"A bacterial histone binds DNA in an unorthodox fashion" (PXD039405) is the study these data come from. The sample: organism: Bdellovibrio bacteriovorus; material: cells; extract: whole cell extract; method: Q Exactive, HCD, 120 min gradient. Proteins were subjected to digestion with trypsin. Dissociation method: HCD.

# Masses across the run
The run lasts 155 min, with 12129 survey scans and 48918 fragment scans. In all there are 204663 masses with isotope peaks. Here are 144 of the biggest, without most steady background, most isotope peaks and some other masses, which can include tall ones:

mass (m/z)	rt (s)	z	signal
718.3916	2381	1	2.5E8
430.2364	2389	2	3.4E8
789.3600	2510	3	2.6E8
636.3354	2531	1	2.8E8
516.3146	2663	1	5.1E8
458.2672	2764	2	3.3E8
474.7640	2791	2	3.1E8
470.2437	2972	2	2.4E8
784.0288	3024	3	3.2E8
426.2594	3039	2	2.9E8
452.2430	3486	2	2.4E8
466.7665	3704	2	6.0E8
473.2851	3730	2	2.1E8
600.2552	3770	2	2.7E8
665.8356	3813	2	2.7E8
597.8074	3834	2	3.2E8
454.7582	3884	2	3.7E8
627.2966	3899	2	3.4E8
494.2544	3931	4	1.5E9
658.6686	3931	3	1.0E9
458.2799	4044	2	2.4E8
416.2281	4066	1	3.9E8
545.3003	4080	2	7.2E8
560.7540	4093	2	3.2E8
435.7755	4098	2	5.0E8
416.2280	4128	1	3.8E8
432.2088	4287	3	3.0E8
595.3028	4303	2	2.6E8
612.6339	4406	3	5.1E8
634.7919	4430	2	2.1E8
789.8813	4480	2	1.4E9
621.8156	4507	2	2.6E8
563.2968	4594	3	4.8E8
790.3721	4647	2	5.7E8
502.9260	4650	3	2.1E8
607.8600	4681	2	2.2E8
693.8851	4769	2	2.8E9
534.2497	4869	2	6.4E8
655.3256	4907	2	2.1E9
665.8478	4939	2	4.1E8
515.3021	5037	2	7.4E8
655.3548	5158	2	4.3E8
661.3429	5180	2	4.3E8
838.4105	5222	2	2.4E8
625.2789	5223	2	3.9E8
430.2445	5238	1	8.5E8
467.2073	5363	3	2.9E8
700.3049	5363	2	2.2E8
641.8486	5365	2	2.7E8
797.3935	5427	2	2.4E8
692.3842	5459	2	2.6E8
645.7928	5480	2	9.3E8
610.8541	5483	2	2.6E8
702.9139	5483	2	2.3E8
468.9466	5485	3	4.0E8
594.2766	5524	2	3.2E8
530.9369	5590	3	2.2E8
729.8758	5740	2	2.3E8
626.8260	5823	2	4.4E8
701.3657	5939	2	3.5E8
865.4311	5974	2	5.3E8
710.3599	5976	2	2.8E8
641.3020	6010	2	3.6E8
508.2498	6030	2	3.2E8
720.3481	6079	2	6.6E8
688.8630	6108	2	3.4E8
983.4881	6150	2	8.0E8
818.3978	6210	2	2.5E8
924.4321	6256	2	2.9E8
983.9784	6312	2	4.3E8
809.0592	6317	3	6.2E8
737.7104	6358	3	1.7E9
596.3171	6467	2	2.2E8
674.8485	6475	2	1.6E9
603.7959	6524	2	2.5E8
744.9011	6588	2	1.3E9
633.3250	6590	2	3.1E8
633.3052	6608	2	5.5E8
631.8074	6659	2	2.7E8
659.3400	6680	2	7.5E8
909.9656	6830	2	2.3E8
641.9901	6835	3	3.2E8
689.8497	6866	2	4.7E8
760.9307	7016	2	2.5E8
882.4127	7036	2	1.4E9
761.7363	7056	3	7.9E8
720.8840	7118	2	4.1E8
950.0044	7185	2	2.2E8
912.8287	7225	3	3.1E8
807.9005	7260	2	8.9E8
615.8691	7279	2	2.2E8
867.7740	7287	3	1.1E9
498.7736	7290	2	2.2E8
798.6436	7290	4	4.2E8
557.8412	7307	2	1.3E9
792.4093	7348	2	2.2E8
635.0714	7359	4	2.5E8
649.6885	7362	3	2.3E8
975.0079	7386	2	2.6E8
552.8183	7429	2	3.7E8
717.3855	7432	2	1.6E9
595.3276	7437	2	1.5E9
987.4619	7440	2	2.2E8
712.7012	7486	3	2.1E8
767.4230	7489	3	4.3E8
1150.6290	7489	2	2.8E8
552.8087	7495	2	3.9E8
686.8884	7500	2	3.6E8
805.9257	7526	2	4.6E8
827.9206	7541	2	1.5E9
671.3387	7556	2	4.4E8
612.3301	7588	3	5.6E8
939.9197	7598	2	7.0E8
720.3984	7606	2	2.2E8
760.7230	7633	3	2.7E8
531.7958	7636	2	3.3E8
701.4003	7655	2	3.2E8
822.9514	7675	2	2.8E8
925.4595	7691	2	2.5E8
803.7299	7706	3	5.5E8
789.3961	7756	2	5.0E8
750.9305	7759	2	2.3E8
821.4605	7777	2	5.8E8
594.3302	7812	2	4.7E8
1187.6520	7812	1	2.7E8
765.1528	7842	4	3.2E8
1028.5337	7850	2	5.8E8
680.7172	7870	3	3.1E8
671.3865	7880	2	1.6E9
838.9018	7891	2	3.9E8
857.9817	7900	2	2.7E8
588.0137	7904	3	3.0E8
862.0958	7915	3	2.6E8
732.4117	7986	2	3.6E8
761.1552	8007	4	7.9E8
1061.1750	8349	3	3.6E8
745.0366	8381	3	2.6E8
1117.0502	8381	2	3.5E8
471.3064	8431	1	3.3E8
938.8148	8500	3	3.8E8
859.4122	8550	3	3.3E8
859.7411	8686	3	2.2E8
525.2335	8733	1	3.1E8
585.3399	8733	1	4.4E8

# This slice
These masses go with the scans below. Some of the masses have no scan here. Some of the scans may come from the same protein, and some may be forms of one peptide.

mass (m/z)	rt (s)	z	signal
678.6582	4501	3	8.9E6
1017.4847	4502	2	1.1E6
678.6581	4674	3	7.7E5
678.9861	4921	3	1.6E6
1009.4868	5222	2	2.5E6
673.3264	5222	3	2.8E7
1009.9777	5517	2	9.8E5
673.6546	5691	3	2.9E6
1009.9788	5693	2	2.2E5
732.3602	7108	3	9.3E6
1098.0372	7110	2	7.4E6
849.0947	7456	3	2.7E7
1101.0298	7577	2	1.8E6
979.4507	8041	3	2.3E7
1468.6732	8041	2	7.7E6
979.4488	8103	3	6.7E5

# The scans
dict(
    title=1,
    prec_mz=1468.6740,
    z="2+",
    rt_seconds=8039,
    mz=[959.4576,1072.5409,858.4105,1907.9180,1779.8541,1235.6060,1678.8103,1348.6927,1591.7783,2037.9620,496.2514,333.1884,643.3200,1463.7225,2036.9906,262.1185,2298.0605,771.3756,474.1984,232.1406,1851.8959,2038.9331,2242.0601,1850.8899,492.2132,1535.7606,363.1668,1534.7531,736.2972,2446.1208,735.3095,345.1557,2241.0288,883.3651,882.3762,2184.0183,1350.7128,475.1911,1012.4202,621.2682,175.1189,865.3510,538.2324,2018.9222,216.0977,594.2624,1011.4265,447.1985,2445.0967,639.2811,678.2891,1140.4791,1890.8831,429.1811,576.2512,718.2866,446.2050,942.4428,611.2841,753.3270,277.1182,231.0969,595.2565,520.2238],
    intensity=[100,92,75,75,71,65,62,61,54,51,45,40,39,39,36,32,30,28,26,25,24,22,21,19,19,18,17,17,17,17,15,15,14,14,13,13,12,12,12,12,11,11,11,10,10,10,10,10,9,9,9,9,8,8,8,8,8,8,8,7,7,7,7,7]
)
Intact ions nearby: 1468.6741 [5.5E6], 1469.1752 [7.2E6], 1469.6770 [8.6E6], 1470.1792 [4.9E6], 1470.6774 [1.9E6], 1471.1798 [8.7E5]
Leading candidate: FNTEFGGFEGATSGADLYLTSQFYTGR
Reliability: 99%
Runners-up: none found
Fragment ions:
175.1189 → y1
216.0977 → int NT
231.0969 → int TE
232.1406 → y2
262.1185 → b2
277.1182 → int EF
333.1884 → y3
345.1557 → b3-H2O
363.1668 → b3
474.1984 → b4-H2O
492.2132 → b4
496.2514 → y4
611.2841 → a5
621.2682 → b5-H2O
639.2811 → b5
643.3200 → y5
678.2891 → b6-H2O
735.3095 → b7-H2O
736.2972 → b7-NH3
753.3270 → b7
771.3756 → y6
858.4105 → y7
882.3762 → b8-H2O
883.3651 → b8-NH3
959.4576 → y8
1011.4265 → b9-H2O
1072.5409 → y9
1235.6060 → y10
1348.6927 → y11
1463.7225 → y12
1534.7531 → y13
1535.7606 → y13 isotope
1591.7783 → y14
1678.8103 → y15
1779.8541 → y16
1850.8899 → y17
1851.8959 → y17 isotope
1890.8831 → y18-NH3
1907.9180 → y18
2184.0183 → y20
2241.0288 → y21
2298.0605 → y22

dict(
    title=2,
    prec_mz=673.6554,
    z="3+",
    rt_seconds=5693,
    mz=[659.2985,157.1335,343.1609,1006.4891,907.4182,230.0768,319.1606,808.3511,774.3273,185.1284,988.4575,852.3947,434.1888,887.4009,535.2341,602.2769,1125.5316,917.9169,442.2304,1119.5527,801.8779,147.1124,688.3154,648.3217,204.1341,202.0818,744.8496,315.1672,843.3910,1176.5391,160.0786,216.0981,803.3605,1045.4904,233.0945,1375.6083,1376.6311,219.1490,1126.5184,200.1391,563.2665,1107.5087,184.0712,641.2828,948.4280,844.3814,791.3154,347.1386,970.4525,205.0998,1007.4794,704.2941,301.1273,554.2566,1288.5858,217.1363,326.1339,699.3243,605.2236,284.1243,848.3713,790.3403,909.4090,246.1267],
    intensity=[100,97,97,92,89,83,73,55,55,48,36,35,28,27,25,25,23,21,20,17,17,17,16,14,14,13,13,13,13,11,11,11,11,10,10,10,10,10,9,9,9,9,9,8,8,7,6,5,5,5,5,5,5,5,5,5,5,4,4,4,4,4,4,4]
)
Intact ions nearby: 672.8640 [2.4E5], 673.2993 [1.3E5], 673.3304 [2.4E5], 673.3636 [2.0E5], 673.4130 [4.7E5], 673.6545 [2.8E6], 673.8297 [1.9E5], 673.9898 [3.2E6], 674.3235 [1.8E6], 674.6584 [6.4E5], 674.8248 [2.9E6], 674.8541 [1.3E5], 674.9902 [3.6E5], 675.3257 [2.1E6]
Leading candidate: ALMTNLSYHTLN[+0.9840]GPADGDK
Reliability: 99%
Runners-up: none found
Fragment ions:
147.1124 → y1
157.1335 → a2
185.1284 → b2
205.0998 → int MT-CO
216.0981 → int TN
233.0945 → int MT
284.1243 → int PAD
301.1273 → int YH
315.1672 → int NLS
319.1606 → y3
347.1386 → int MTN
434.1888 → y4
554.2566 → y11-H2O^2+
563.2665 → y11^2+
602.2769 → y6
641.2828 → y7-H2O
659.2985 → y7
688.3154 → y13^2+
744.8496 → y14^2+
774.3273 → y8
801.8779 → y15^2+
843.3910 → y16-H2O^2+
852.3947 → y16^2+
887.4009 → y9
909.4090 → y17-NH3^2+
917.9169 → y17^2+
970.4525 → y10-H2O
988.4575 → y10
1107.5087 → y11-H2O
1125.5316 → y11
1288.5858 → y12
1375.6083 → y13

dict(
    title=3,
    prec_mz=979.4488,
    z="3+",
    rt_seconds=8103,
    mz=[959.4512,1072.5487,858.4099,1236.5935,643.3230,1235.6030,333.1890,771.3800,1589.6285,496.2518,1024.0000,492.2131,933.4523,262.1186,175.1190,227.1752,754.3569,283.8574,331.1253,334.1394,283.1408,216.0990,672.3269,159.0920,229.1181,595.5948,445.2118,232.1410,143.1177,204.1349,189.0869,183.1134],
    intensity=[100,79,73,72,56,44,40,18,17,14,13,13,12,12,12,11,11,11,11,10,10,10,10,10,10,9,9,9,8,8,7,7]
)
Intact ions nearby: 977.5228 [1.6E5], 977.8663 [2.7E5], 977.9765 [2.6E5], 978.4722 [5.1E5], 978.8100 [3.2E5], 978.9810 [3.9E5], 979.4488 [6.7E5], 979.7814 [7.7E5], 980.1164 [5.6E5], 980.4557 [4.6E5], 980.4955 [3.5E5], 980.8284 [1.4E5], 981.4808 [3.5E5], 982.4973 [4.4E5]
The same neutral mass as scan 1, in a different charge state. The peaks in common include scan 1's y3, y4, y5, y6, y7, y8, y9 and y10.
Leading candidate: FNTEFGGFEGATSGADLYLTSQFYTGR
Reliability: 90%
Runners-up: none found
Fragment ions:
175.1190 → y1
189.0869 → int TS
216.0990 → int NT
229.1181 → int DL
232.1410 → y2
262.1186 → b2
331.1253 → int SGAD
333.1890 → y3
334.1394 → int EFG
492.2131 → b4
496.2518 → y4
643.3230 → y5
754.3569 → y6-NH3
771.3800 → y6
858.4099 → y7
959.4512 → y8
1072.5487 → y9
1235.6030 → y10

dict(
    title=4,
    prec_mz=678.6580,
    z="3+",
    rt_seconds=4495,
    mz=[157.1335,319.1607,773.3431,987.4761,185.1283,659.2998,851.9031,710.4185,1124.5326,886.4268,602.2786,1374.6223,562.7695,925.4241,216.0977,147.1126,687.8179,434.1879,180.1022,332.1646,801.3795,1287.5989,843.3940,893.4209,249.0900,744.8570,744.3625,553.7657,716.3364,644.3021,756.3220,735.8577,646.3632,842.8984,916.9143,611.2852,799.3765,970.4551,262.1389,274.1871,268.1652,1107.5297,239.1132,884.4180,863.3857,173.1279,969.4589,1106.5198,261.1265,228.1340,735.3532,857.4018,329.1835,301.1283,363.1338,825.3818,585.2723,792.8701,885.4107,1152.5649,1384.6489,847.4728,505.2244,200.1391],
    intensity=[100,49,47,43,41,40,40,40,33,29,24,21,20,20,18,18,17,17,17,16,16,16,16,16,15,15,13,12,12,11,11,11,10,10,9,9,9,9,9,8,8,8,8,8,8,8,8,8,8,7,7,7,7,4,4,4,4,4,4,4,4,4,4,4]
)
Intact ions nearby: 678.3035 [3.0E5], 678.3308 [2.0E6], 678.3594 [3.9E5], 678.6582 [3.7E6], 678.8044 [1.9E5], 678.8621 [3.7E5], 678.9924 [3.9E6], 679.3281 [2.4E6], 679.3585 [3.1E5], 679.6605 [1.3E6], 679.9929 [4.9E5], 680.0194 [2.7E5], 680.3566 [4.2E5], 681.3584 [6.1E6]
Relative to scan 2, this peptide measures about 15.01 Da heavier. Recurring here: that scan's b2, y1, y3, y4, y6 and y7. Moved by the same mass, divided by the ion's charge: scan 2's y17^2+ to 925.4241.
Leading candidate: ALM[+15.9949]TNLSYHTLNGPADGDK
Reliability: 99%
Runners-up: none found
Fragment ions:
147.1126 → y1
157.1335 → a2
185.1283 → b2
200.1391 → int NL-CO
216.0977 → int TN
228.1340 → int NL
239.1132 → int HT
249.0900 → int M[+15.9949]T
261.1265 → int LM[+15.9949]
262.1389 → y2
268.1652 → b3-CH4SO
301.1283 → int YH
319.1607 → y3
329.1835 → int TNL
332.1646 → b3
363.1338 → int M[+15.9949]TN
434.1879 → y4
505.2244 → y5
553.7657 → y11-H2O^2+
562.7695 → y11^2+
602.2786 → y6
644.3021 → y12^2+
659.2998 → y7
687.8179 → y13^2+
735.3532 → y14-H2O^2+
735.8577 → y14-H2O^2+ isotope
744.3625 → y14^2+
756.3220 → y8-NH3
773.3431 → y8
792.8701 → y15-NH3^2+
801.3795 → y15^2+
842.8984 → y16-H2O^2+
843.3940 → y16-NH3^2+
851.9031 → y16^2+
886.4268 → y9
893.4209 → y17-CH4SO^2+
916.9143 → y17-NH3^2+
925.4241 → y17^2+
969.4589 → y10-H2O
970.4551 → y10-NH3
987.4761 → y10
1106.5198 → y11-H2O
1107.5297 → y11-H2O isotope
1124.5326 → y11
1287.5989 → y12
1374.6223 → y13

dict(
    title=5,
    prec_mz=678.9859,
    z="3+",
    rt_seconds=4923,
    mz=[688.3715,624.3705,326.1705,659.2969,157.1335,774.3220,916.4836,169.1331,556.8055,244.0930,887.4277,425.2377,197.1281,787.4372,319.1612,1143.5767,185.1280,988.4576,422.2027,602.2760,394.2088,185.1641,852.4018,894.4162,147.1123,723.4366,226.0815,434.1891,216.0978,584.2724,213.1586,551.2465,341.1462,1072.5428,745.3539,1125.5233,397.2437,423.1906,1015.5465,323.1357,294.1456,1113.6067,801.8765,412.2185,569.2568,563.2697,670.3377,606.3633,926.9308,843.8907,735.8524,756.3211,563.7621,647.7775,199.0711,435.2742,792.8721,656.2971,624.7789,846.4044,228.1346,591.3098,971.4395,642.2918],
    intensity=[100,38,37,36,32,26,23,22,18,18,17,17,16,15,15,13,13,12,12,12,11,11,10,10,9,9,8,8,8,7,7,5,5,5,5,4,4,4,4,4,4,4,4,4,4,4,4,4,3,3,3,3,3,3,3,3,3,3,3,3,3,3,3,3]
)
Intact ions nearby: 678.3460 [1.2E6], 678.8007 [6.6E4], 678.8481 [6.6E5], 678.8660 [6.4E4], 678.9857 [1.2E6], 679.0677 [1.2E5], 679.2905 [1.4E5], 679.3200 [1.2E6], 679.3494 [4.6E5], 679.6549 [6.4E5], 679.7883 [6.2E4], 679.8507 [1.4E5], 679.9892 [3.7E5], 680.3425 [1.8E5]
Relative to scan 4, this peptide measures about 0.98 Da heavier. Shared peaks include scan 4's b2, y1, y3, y4, y6 and y7. Moved by the same mass, divided by the ion's charge: scan 4's y8 to 774.3220, y9 to 887.4277, y10 to 988.4576, y11 to 1125.5233, y11^2+ to 563.2697.
Leading candidate: ALM[+15.9949]TNLSYHTLN[+0.9840]GPADGDK
Reliability: 99%
Runners-up: none found
Fragment ions:
147.1123 → y1
157.1335 → a2
185.1280 → b2
244.0930 → int ADG
319.1612 → y3
341.1462 → int N[+0.9840]GPA
434.1891 → y4
563.2697 → y11^2+
584.2724 → y6-H2O
602.2760 → y6
659.2969 → y7
735.8524 → y14-H2O^2+
756.3211 → y8-H2O
774.3220 → y8
792.8721 → b15-NH3^2+
801.8765 → y15^2+
843.8907 → y16-NH3^2+
852.4018 → y16^2+
887.4277 → y9
971.4395 → y10-NH3
988.4576 → y10
1125.5233 → y11

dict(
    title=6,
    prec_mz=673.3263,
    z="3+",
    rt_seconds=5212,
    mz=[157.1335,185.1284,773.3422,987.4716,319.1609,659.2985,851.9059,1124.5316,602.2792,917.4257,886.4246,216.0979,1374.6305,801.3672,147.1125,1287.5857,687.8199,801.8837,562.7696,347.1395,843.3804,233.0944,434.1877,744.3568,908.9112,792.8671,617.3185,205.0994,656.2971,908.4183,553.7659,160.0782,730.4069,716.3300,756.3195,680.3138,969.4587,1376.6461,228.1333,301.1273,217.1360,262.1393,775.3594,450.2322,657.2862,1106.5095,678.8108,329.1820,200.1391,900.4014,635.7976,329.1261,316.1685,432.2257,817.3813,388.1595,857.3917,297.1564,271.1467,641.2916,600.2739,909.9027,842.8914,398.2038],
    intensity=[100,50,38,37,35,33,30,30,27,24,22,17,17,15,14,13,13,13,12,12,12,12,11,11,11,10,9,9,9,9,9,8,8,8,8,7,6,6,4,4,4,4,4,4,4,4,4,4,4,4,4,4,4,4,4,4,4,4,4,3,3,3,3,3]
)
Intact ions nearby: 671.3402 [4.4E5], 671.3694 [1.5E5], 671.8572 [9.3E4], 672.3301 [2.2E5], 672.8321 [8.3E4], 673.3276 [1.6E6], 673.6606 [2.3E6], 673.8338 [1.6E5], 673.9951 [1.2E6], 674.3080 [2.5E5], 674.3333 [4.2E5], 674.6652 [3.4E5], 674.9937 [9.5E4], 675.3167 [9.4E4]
Against scan 2, the neutral mass is about 0.99 Da lighter. Recurring here: scan 2's b2, y1, y3, y4, y6 and y7. Shifted by that mass, divided by the ion's charge: that scan's y8 to 773.3422, y9 to 886.4246, y10 to 987.4716, y11 to 1124.5316, y11^2+ to 562.7696.
Leading candidate: ALMTNLSYHTLNGPADGDK
Reliability: 99%
Runners-up: none found
Fragment ions:
147.1125 → y1
157.1335 → a2
185.1284 → b2
200.1391 → int NL-CO
205.0994 → int MT-CO
216.0979 → int TN
228.1333 → int NL
233.0944 → int MT
262.1393 → y2
301.1273 → int YH
316.1685 → b3
319.1609 → y3
329.1261 → int MTN-H2O
329.1820 → int TNL
347.1395 → int MTN
388.1595 → int SYH
434.1877 → y4
553.7659 → y11-H2O^2+
562.7696 → y11^2+
602.2792 → y6
641.2916 → y7-H2O
659.2985 → y7
678.8108 → y13-H2O^2+
687.8199 → y13^2+
744.3568 → y14^2+
756.3195 → y8-NH3
773.3422 → y8
792.8671 → y15-NH3^2+
842.8914 → y16-H2O^2+
851.9059 → y16^2+
886.4246 → y9
908.4183 → y17-H2O^2+
908.9112 → y17-NH3^2+
917.4257 → y17^2+
969.4587 → y10-H2O
987.4716 → y10
1124.5316 → y11
1287.5857 → y12
1374.6305 → y13

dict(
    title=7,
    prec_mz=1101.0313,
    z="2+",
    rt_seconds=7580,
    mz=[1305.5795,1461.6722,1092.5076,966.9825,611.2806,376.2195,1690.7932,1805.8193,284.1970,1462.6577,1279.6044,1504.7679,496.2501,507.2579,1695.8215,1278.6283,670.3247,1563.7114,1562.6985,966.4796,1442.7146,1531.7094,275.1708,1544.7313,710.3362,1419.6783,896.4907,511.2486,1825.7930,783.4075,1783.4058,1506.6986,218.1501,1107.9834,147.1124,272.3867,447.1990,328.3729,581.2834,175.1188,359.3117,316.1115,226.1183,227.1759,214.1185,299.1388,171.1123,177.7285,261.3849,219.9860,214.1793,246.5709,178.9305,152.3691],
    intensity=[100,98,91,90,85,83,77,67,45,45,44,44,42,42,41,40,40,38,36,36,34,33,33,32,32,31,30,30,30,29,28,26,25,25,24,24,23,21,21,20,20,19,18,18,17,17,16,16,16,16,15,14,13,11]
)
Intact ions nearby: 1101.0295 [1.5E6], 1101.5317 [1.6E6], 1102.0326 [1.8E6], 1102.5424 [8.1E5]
Leading candidate: GPDGALGGANLGTSDLLYMTGAK with a sodium ion in place of a proton (+21.982 Da); the site is not settled
Reliability: 40%
Runners-up: none found
Fragment ions:
147.1124 → y1
218.1501 → y2
275.1708 → y3
376.2195 → y4
507.2579 → y5
511.2486 → b6
670.3247 → y6
783.4075 → y7
896.4907 → y8
966.4796 → y20^2+
1092.5076 → precursor-NH3^2+
1305.5795 → b15
1690.7932 → y17

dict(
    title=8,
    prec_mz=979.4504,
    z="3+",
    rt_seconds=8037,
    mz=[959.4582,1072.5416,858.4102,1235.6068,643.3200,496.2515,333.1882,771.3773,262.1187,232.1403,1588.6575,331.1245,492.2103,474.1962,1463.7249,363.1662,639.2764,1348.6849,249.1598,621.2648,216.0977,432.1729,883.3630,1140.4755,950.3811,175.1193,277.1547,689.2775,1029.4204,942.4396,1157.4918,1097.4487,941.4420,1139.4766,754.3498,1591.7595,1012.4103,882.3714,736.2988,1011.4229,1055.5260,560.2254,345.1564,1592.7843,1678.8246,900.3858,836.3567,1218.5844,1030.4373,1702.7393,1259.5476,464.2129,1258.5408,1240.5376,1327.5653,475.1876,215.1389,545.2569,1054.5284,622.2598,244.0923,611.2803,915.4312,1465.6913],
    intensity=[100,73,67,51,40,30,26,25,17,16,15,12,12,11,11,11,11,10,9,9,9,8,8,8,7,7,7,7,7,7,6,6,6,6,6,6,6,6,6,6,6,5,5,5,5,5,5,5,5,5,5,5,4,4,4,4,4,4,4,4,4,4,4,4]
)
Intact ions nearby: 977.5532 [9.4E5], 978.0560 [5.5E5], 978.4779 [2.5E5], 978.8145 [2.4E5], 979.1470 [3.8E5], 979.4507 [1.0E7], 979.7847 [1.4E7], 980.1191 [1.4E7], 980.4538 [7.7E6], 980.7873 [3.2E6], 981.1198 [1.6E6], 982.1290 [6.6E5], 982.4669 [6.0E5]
Same neutral mass as scan 1, at another charge and at about the same time. Shared peaks include scan 1's y6, y7, y8, y9, y10, y11, y12 and y14.
Leading candidate: FNTEFGGFEGATSGADLYLTSQFYTGR
Reliability: 99%
Runners-up: none found
Fragment ions:
175.1193 → y1
215.1389 → int LT
216.0977 → int NT
232.1403 → y2
244.0923 → int GAD
249.1598 → int LY-CO
262.1187 → b2
277.1547 → int LY
331.1245 → int SGAD
333.1882 → y3
345.1564 → b3-H2O
363.1662 → b3
464.2129 → a4
474.1962 → b4-H2O
475.1876 → b4-NH3
492.2103 → b4
496.2515 → y4
611.2803 → a5
621.2648 → b5-H2O
639.2764 → b5
643.3200 → y5
736.2988 → b7-NH3
754.3498 → y6-NH3
771.3773 → y6
858.4102 → y7
882.3714 → b8-H2O
883.3630 → b8-NH3
900.3858 → b8
941.4420 → y8-H2O
942.4396 → y8-NH3
959.4582 → y8
1011.4229 → b9-H2O
1012.4103 → b9-NH3
1054.5284 → y9-H2O
1055.5260 → y9-NH3
1072.5416 → y9
1139.4766 → b11-H2O
1140.4755 → b11-H2O isotope
1157.4918 → b11
1218.5844 → y10-NH3
1235.6068 → y10
1240.5376 → b12-H2O
1258.5408 → b12
1259.5476 → b12 isotope
1327.5653 → b13-H2O
1348.6849 → y11
1463.7249 → y12
1588.6575 → b16
1591.7595 → y14

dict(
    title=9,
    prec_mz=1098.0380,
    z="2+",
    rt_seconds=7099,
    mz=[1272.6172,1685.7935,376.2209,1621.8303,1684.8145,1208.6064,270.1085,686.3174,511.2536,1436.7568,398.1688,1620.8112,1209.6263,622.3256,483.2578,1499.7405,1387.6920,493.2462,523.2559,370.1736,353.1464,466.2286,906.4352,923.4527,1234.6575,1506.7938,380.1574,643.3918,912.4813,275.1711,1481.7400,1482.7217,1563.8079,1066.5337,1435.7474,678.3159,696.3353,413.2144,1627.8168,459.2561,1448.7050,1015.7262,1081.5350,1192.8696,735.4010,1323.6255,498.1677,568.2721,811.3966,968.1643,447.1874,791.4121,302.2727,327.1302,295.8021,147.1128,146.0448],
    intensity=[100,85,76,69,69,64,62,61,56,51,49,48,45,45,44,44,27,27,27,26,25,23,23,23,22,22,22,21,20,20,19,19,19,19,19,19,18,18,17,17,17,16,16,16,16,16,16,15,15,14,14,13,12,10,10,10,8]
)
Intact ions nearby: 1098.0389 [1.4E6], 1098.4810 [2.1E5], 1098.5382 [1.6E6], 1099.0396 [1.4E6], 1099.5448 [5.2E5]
Leading candidate: GPDGALGGANLGTSDLLYM[+15.9949]TGAK
Reliability: 99%
Runners-up: none found
Fragment ions:
147.1128 → y1
270.1085 → b3
275.1711 → y3
327.1302 → b4
370.1736 → a5
376.2209 → y4
380.1574 → b5-H2O
398.1688 → b5
459.2561 → y5-CH4SO
483.2578 → a6
493.2462 → b6-H2O
511.2536 → b6
523.2559 → y5
568.2721 → b7
678.3159 → b9-H2O
686.3174 → y6
696.3353 → b9
735.4010 → y7-CH4SO
906.4352 → b11-NH3
912.4813 → y8
923.4527 → b11
1081.5350 → b13
1272.6172 → y12
1435.7474 → y14-CH4SO
1481.7400 → y14-H2O
1482.7217 → y14-NH3
1499.7405 → y14
1563.8079 → y16-CH4SO
1627.8168 → y16
1684.8145 → y17

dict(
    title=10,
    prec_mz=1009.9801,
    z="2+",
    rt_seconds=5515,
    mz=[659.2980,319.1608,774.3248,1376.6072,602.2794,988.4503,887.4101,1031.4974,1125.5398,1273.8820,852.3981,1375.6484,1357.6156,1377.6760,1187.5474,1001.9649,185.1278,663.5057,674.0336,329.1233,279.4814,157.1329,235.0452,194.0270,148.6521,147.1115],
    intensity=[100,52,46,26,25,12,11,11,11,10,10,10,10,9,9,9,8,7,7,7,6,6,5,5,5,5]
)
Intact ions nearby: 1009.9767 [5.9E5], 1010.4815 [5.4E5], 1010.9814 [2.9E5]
Same neutral mass as scan 2, in a different charge state, but 3 min earlier. The peaks in common include that scan's y1, y3, y6, y7, y8, y9, y10 and y16^2+.
Leading candidate: ALMTNLSYHTLN[+0.9840]GPADGDK
Reliability: 99%
Runners-up: none found
Fragment ions:
147.1115 → y1
157.1329 → a2
185.1278 → b2
319.1608 → y3
602.2794 → y6
659.2980 → y7
774.3248 → y8
852.3981 → y16^2+
887.4101 → y9
988.4503 → y10
1031.4974 → b9

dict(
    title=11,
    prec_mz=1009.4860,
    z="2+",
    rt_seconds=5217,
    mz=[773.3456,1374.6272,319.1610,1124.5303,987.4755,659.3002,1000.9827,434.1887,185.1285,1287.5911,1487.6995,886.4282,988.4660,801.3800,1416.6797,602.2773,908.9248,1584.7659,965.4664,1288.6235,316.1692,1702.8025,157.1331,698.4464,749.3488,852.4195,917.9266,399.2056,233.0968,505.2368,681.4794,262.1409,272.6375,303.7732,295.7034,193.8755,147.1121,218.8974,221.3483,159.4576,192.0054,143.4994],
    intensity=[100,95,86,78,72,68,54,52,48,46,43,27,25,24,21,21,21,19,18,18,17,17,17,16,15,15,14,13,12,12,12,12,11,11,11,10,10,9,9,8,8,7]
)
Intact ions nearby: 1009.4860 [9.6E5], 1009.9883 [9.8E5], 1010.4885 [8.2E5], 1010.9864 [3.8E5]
The same neutral mass as scan 6, at another charge and at about the same time. Shared peaks include scan 6's y6, y7, y8, y9, y10, y11, y12 and y13.
Leading candidate: ALMTNLSYHTLNGPADGDK
Reliability: 99%
Runners-up: none found
Fragment ions:
147.1121 → y1
157.1331 → a2
185.1285 → b2
233.0968 → int MT
262.1409 → y2
316.1692 → b3
319.1610 → y3
399.2056 → b4-H2O
434.1887 → y4
602.2773 → y6
659.3002 → y7
773.3456 → y8
801.3800 → y15^2+
886.4282 → y9
965.4664 → y18-NH3^2+
987.4755 → y10
1000.9827 → precursor-NH3^2+
1124.5303 → y11
1287.5911 → y12
1374.6272 → y13
1416.6797 → b13
1487.6995 → y14
1584.7659 → b15
1702.8025 → y16

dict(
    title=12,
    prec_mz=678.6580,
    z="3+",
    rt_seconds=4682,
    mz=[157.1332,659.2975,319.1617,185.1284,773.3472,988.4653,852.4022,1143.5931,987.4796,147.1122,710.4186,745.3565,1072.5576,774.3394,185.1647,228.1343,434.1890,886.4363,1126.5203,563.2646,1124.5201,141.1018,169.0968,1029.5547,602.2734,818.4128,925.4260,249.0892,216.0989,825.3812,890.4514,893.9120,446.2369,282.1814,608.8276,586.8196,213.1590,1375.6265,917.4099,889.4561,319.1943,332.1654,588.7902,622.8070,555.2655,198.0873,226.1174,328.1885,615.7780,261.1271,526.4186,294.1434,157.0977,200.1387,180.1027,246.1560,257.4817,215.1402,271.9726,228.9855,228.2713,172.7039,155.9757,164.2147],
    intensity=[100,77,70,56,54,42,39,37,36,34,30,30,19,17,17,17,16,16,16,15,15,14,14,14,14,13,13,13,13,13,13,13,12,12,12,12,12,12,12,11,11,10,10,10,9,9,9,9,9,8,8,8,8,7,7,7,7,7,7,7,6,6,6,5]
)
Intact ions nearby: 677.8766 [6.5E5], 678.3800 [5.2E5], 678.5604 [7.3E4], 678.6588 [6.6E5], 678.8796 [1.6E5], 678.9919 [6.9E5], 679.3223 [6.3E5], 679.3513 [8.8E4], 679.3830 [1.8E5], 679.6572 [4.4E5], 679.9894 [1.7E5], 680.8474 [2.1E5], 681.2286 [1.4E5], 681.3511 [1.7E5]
The same precursor as scan 4, but 3 min later. Shared peaks include scan 4's y4, y6, y7, y8, y9, y10, y11 and y17^2+.
Leading candidate: ALM[+15.9949]TNLSYHTLNGPADGDK
Reliability: 99%
Runners-up: none found
Fragment ions:
141.1018 → int PA-CO
147.1122 → y1
157.1332 → a2
169.0968 → int PA
185.1284 → b2
198.0873 → int TN-H2O
200.1387 → int NL-CO
215.1402 → int TL
216.0989 → int TN
226.1174 → int GPA
228.1343 → int NL
249.0892 → int M[+15.9949]T
261.1271 → int LM[+15.9949]
319.1617 → y3
332.1654 → b3
434.1890 → y4
602.2734 → y6
622.8070 → b11-NH3^2+
659.2975 → y7
773.3472 → y8
886.4363 → y9
925.4260 → y17^2+
987.4796 → y10
1124.5201 → y11

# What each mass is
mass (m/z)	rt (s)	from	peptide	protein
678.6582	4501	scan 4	ALM[+15.9949]TNLSYHTLNGPADGDK	Porin (Q6MQK7)
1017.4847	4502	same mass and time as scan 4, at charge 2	ALM[+15.9949]TNLSYHTLNGPADGDK	Porin (Q6MQK7)
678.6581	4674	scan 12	ALM[+15.9949]TNLSYHTLNGPADGDK	Porin (Q6MQK7)
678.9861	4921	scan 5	ALM[+15.9949]TNLSYHTLN[+0.9840]GPADGDK	Porin (Q6MQK7)
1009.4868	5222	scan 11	ALMTNLSYHTLNGPADGDK	Porin (Q6MQK7)
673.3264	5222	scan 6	ALMTNLSYHTLNGPADGDK	Porin (Q6MQK7)
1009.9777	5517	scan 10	ALMTNLSYHTLN[+0.9840]GPADGDK	Porin (Q6MQK7)
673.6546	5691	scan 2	ALMTNLSYHTLN[+0.9840]GPADGDK	Porin (Q6MQK7)
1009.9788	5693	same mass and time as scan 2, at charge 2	ALMTNLSYHTLN[+0.9840]GPADGDK	Porin (Q6MQK7)
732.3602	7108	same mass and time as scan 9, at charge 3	GPDGALGGANLGTSDLLYM[+15.9949]TGAK	Porin (Q6MQK7)
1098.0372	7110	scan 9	GPDGALGGANLGTSDLLYM[+15.9949]TGAK	Porin (Q6MQK7)
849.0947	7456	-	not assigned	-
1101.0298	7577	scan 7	GPDGALGGANLGTSDLLYMTGAK and a sodium ion in place of a proton (+21.982 Da), position not fixed by the fragments (only a guess)	Porin (Q6MQK7), if the peptide is right
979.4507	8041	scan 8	FNTEFGGFEGATSGADLYLTSQFYTGR	Porin (Q6MQK7)
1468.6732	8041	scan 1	FNTEFGGFEGATSGADLYLTSQFYTGR	Porin (Q6MQK7)
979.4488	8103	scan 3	FNTEFGGFEGATSGADLYLTSQFYTGR	Porin (Q6MQK7)

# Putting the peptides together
- Scans 1, 2, 3, 4, 5, 6, 8, 9, 10, 11 and 12: 3 peptides of Porin (Bd0459, Q6MQK7). These scans cover residues 107-156 and 202-220 of its 347 residues. Scan 7 may belong here too.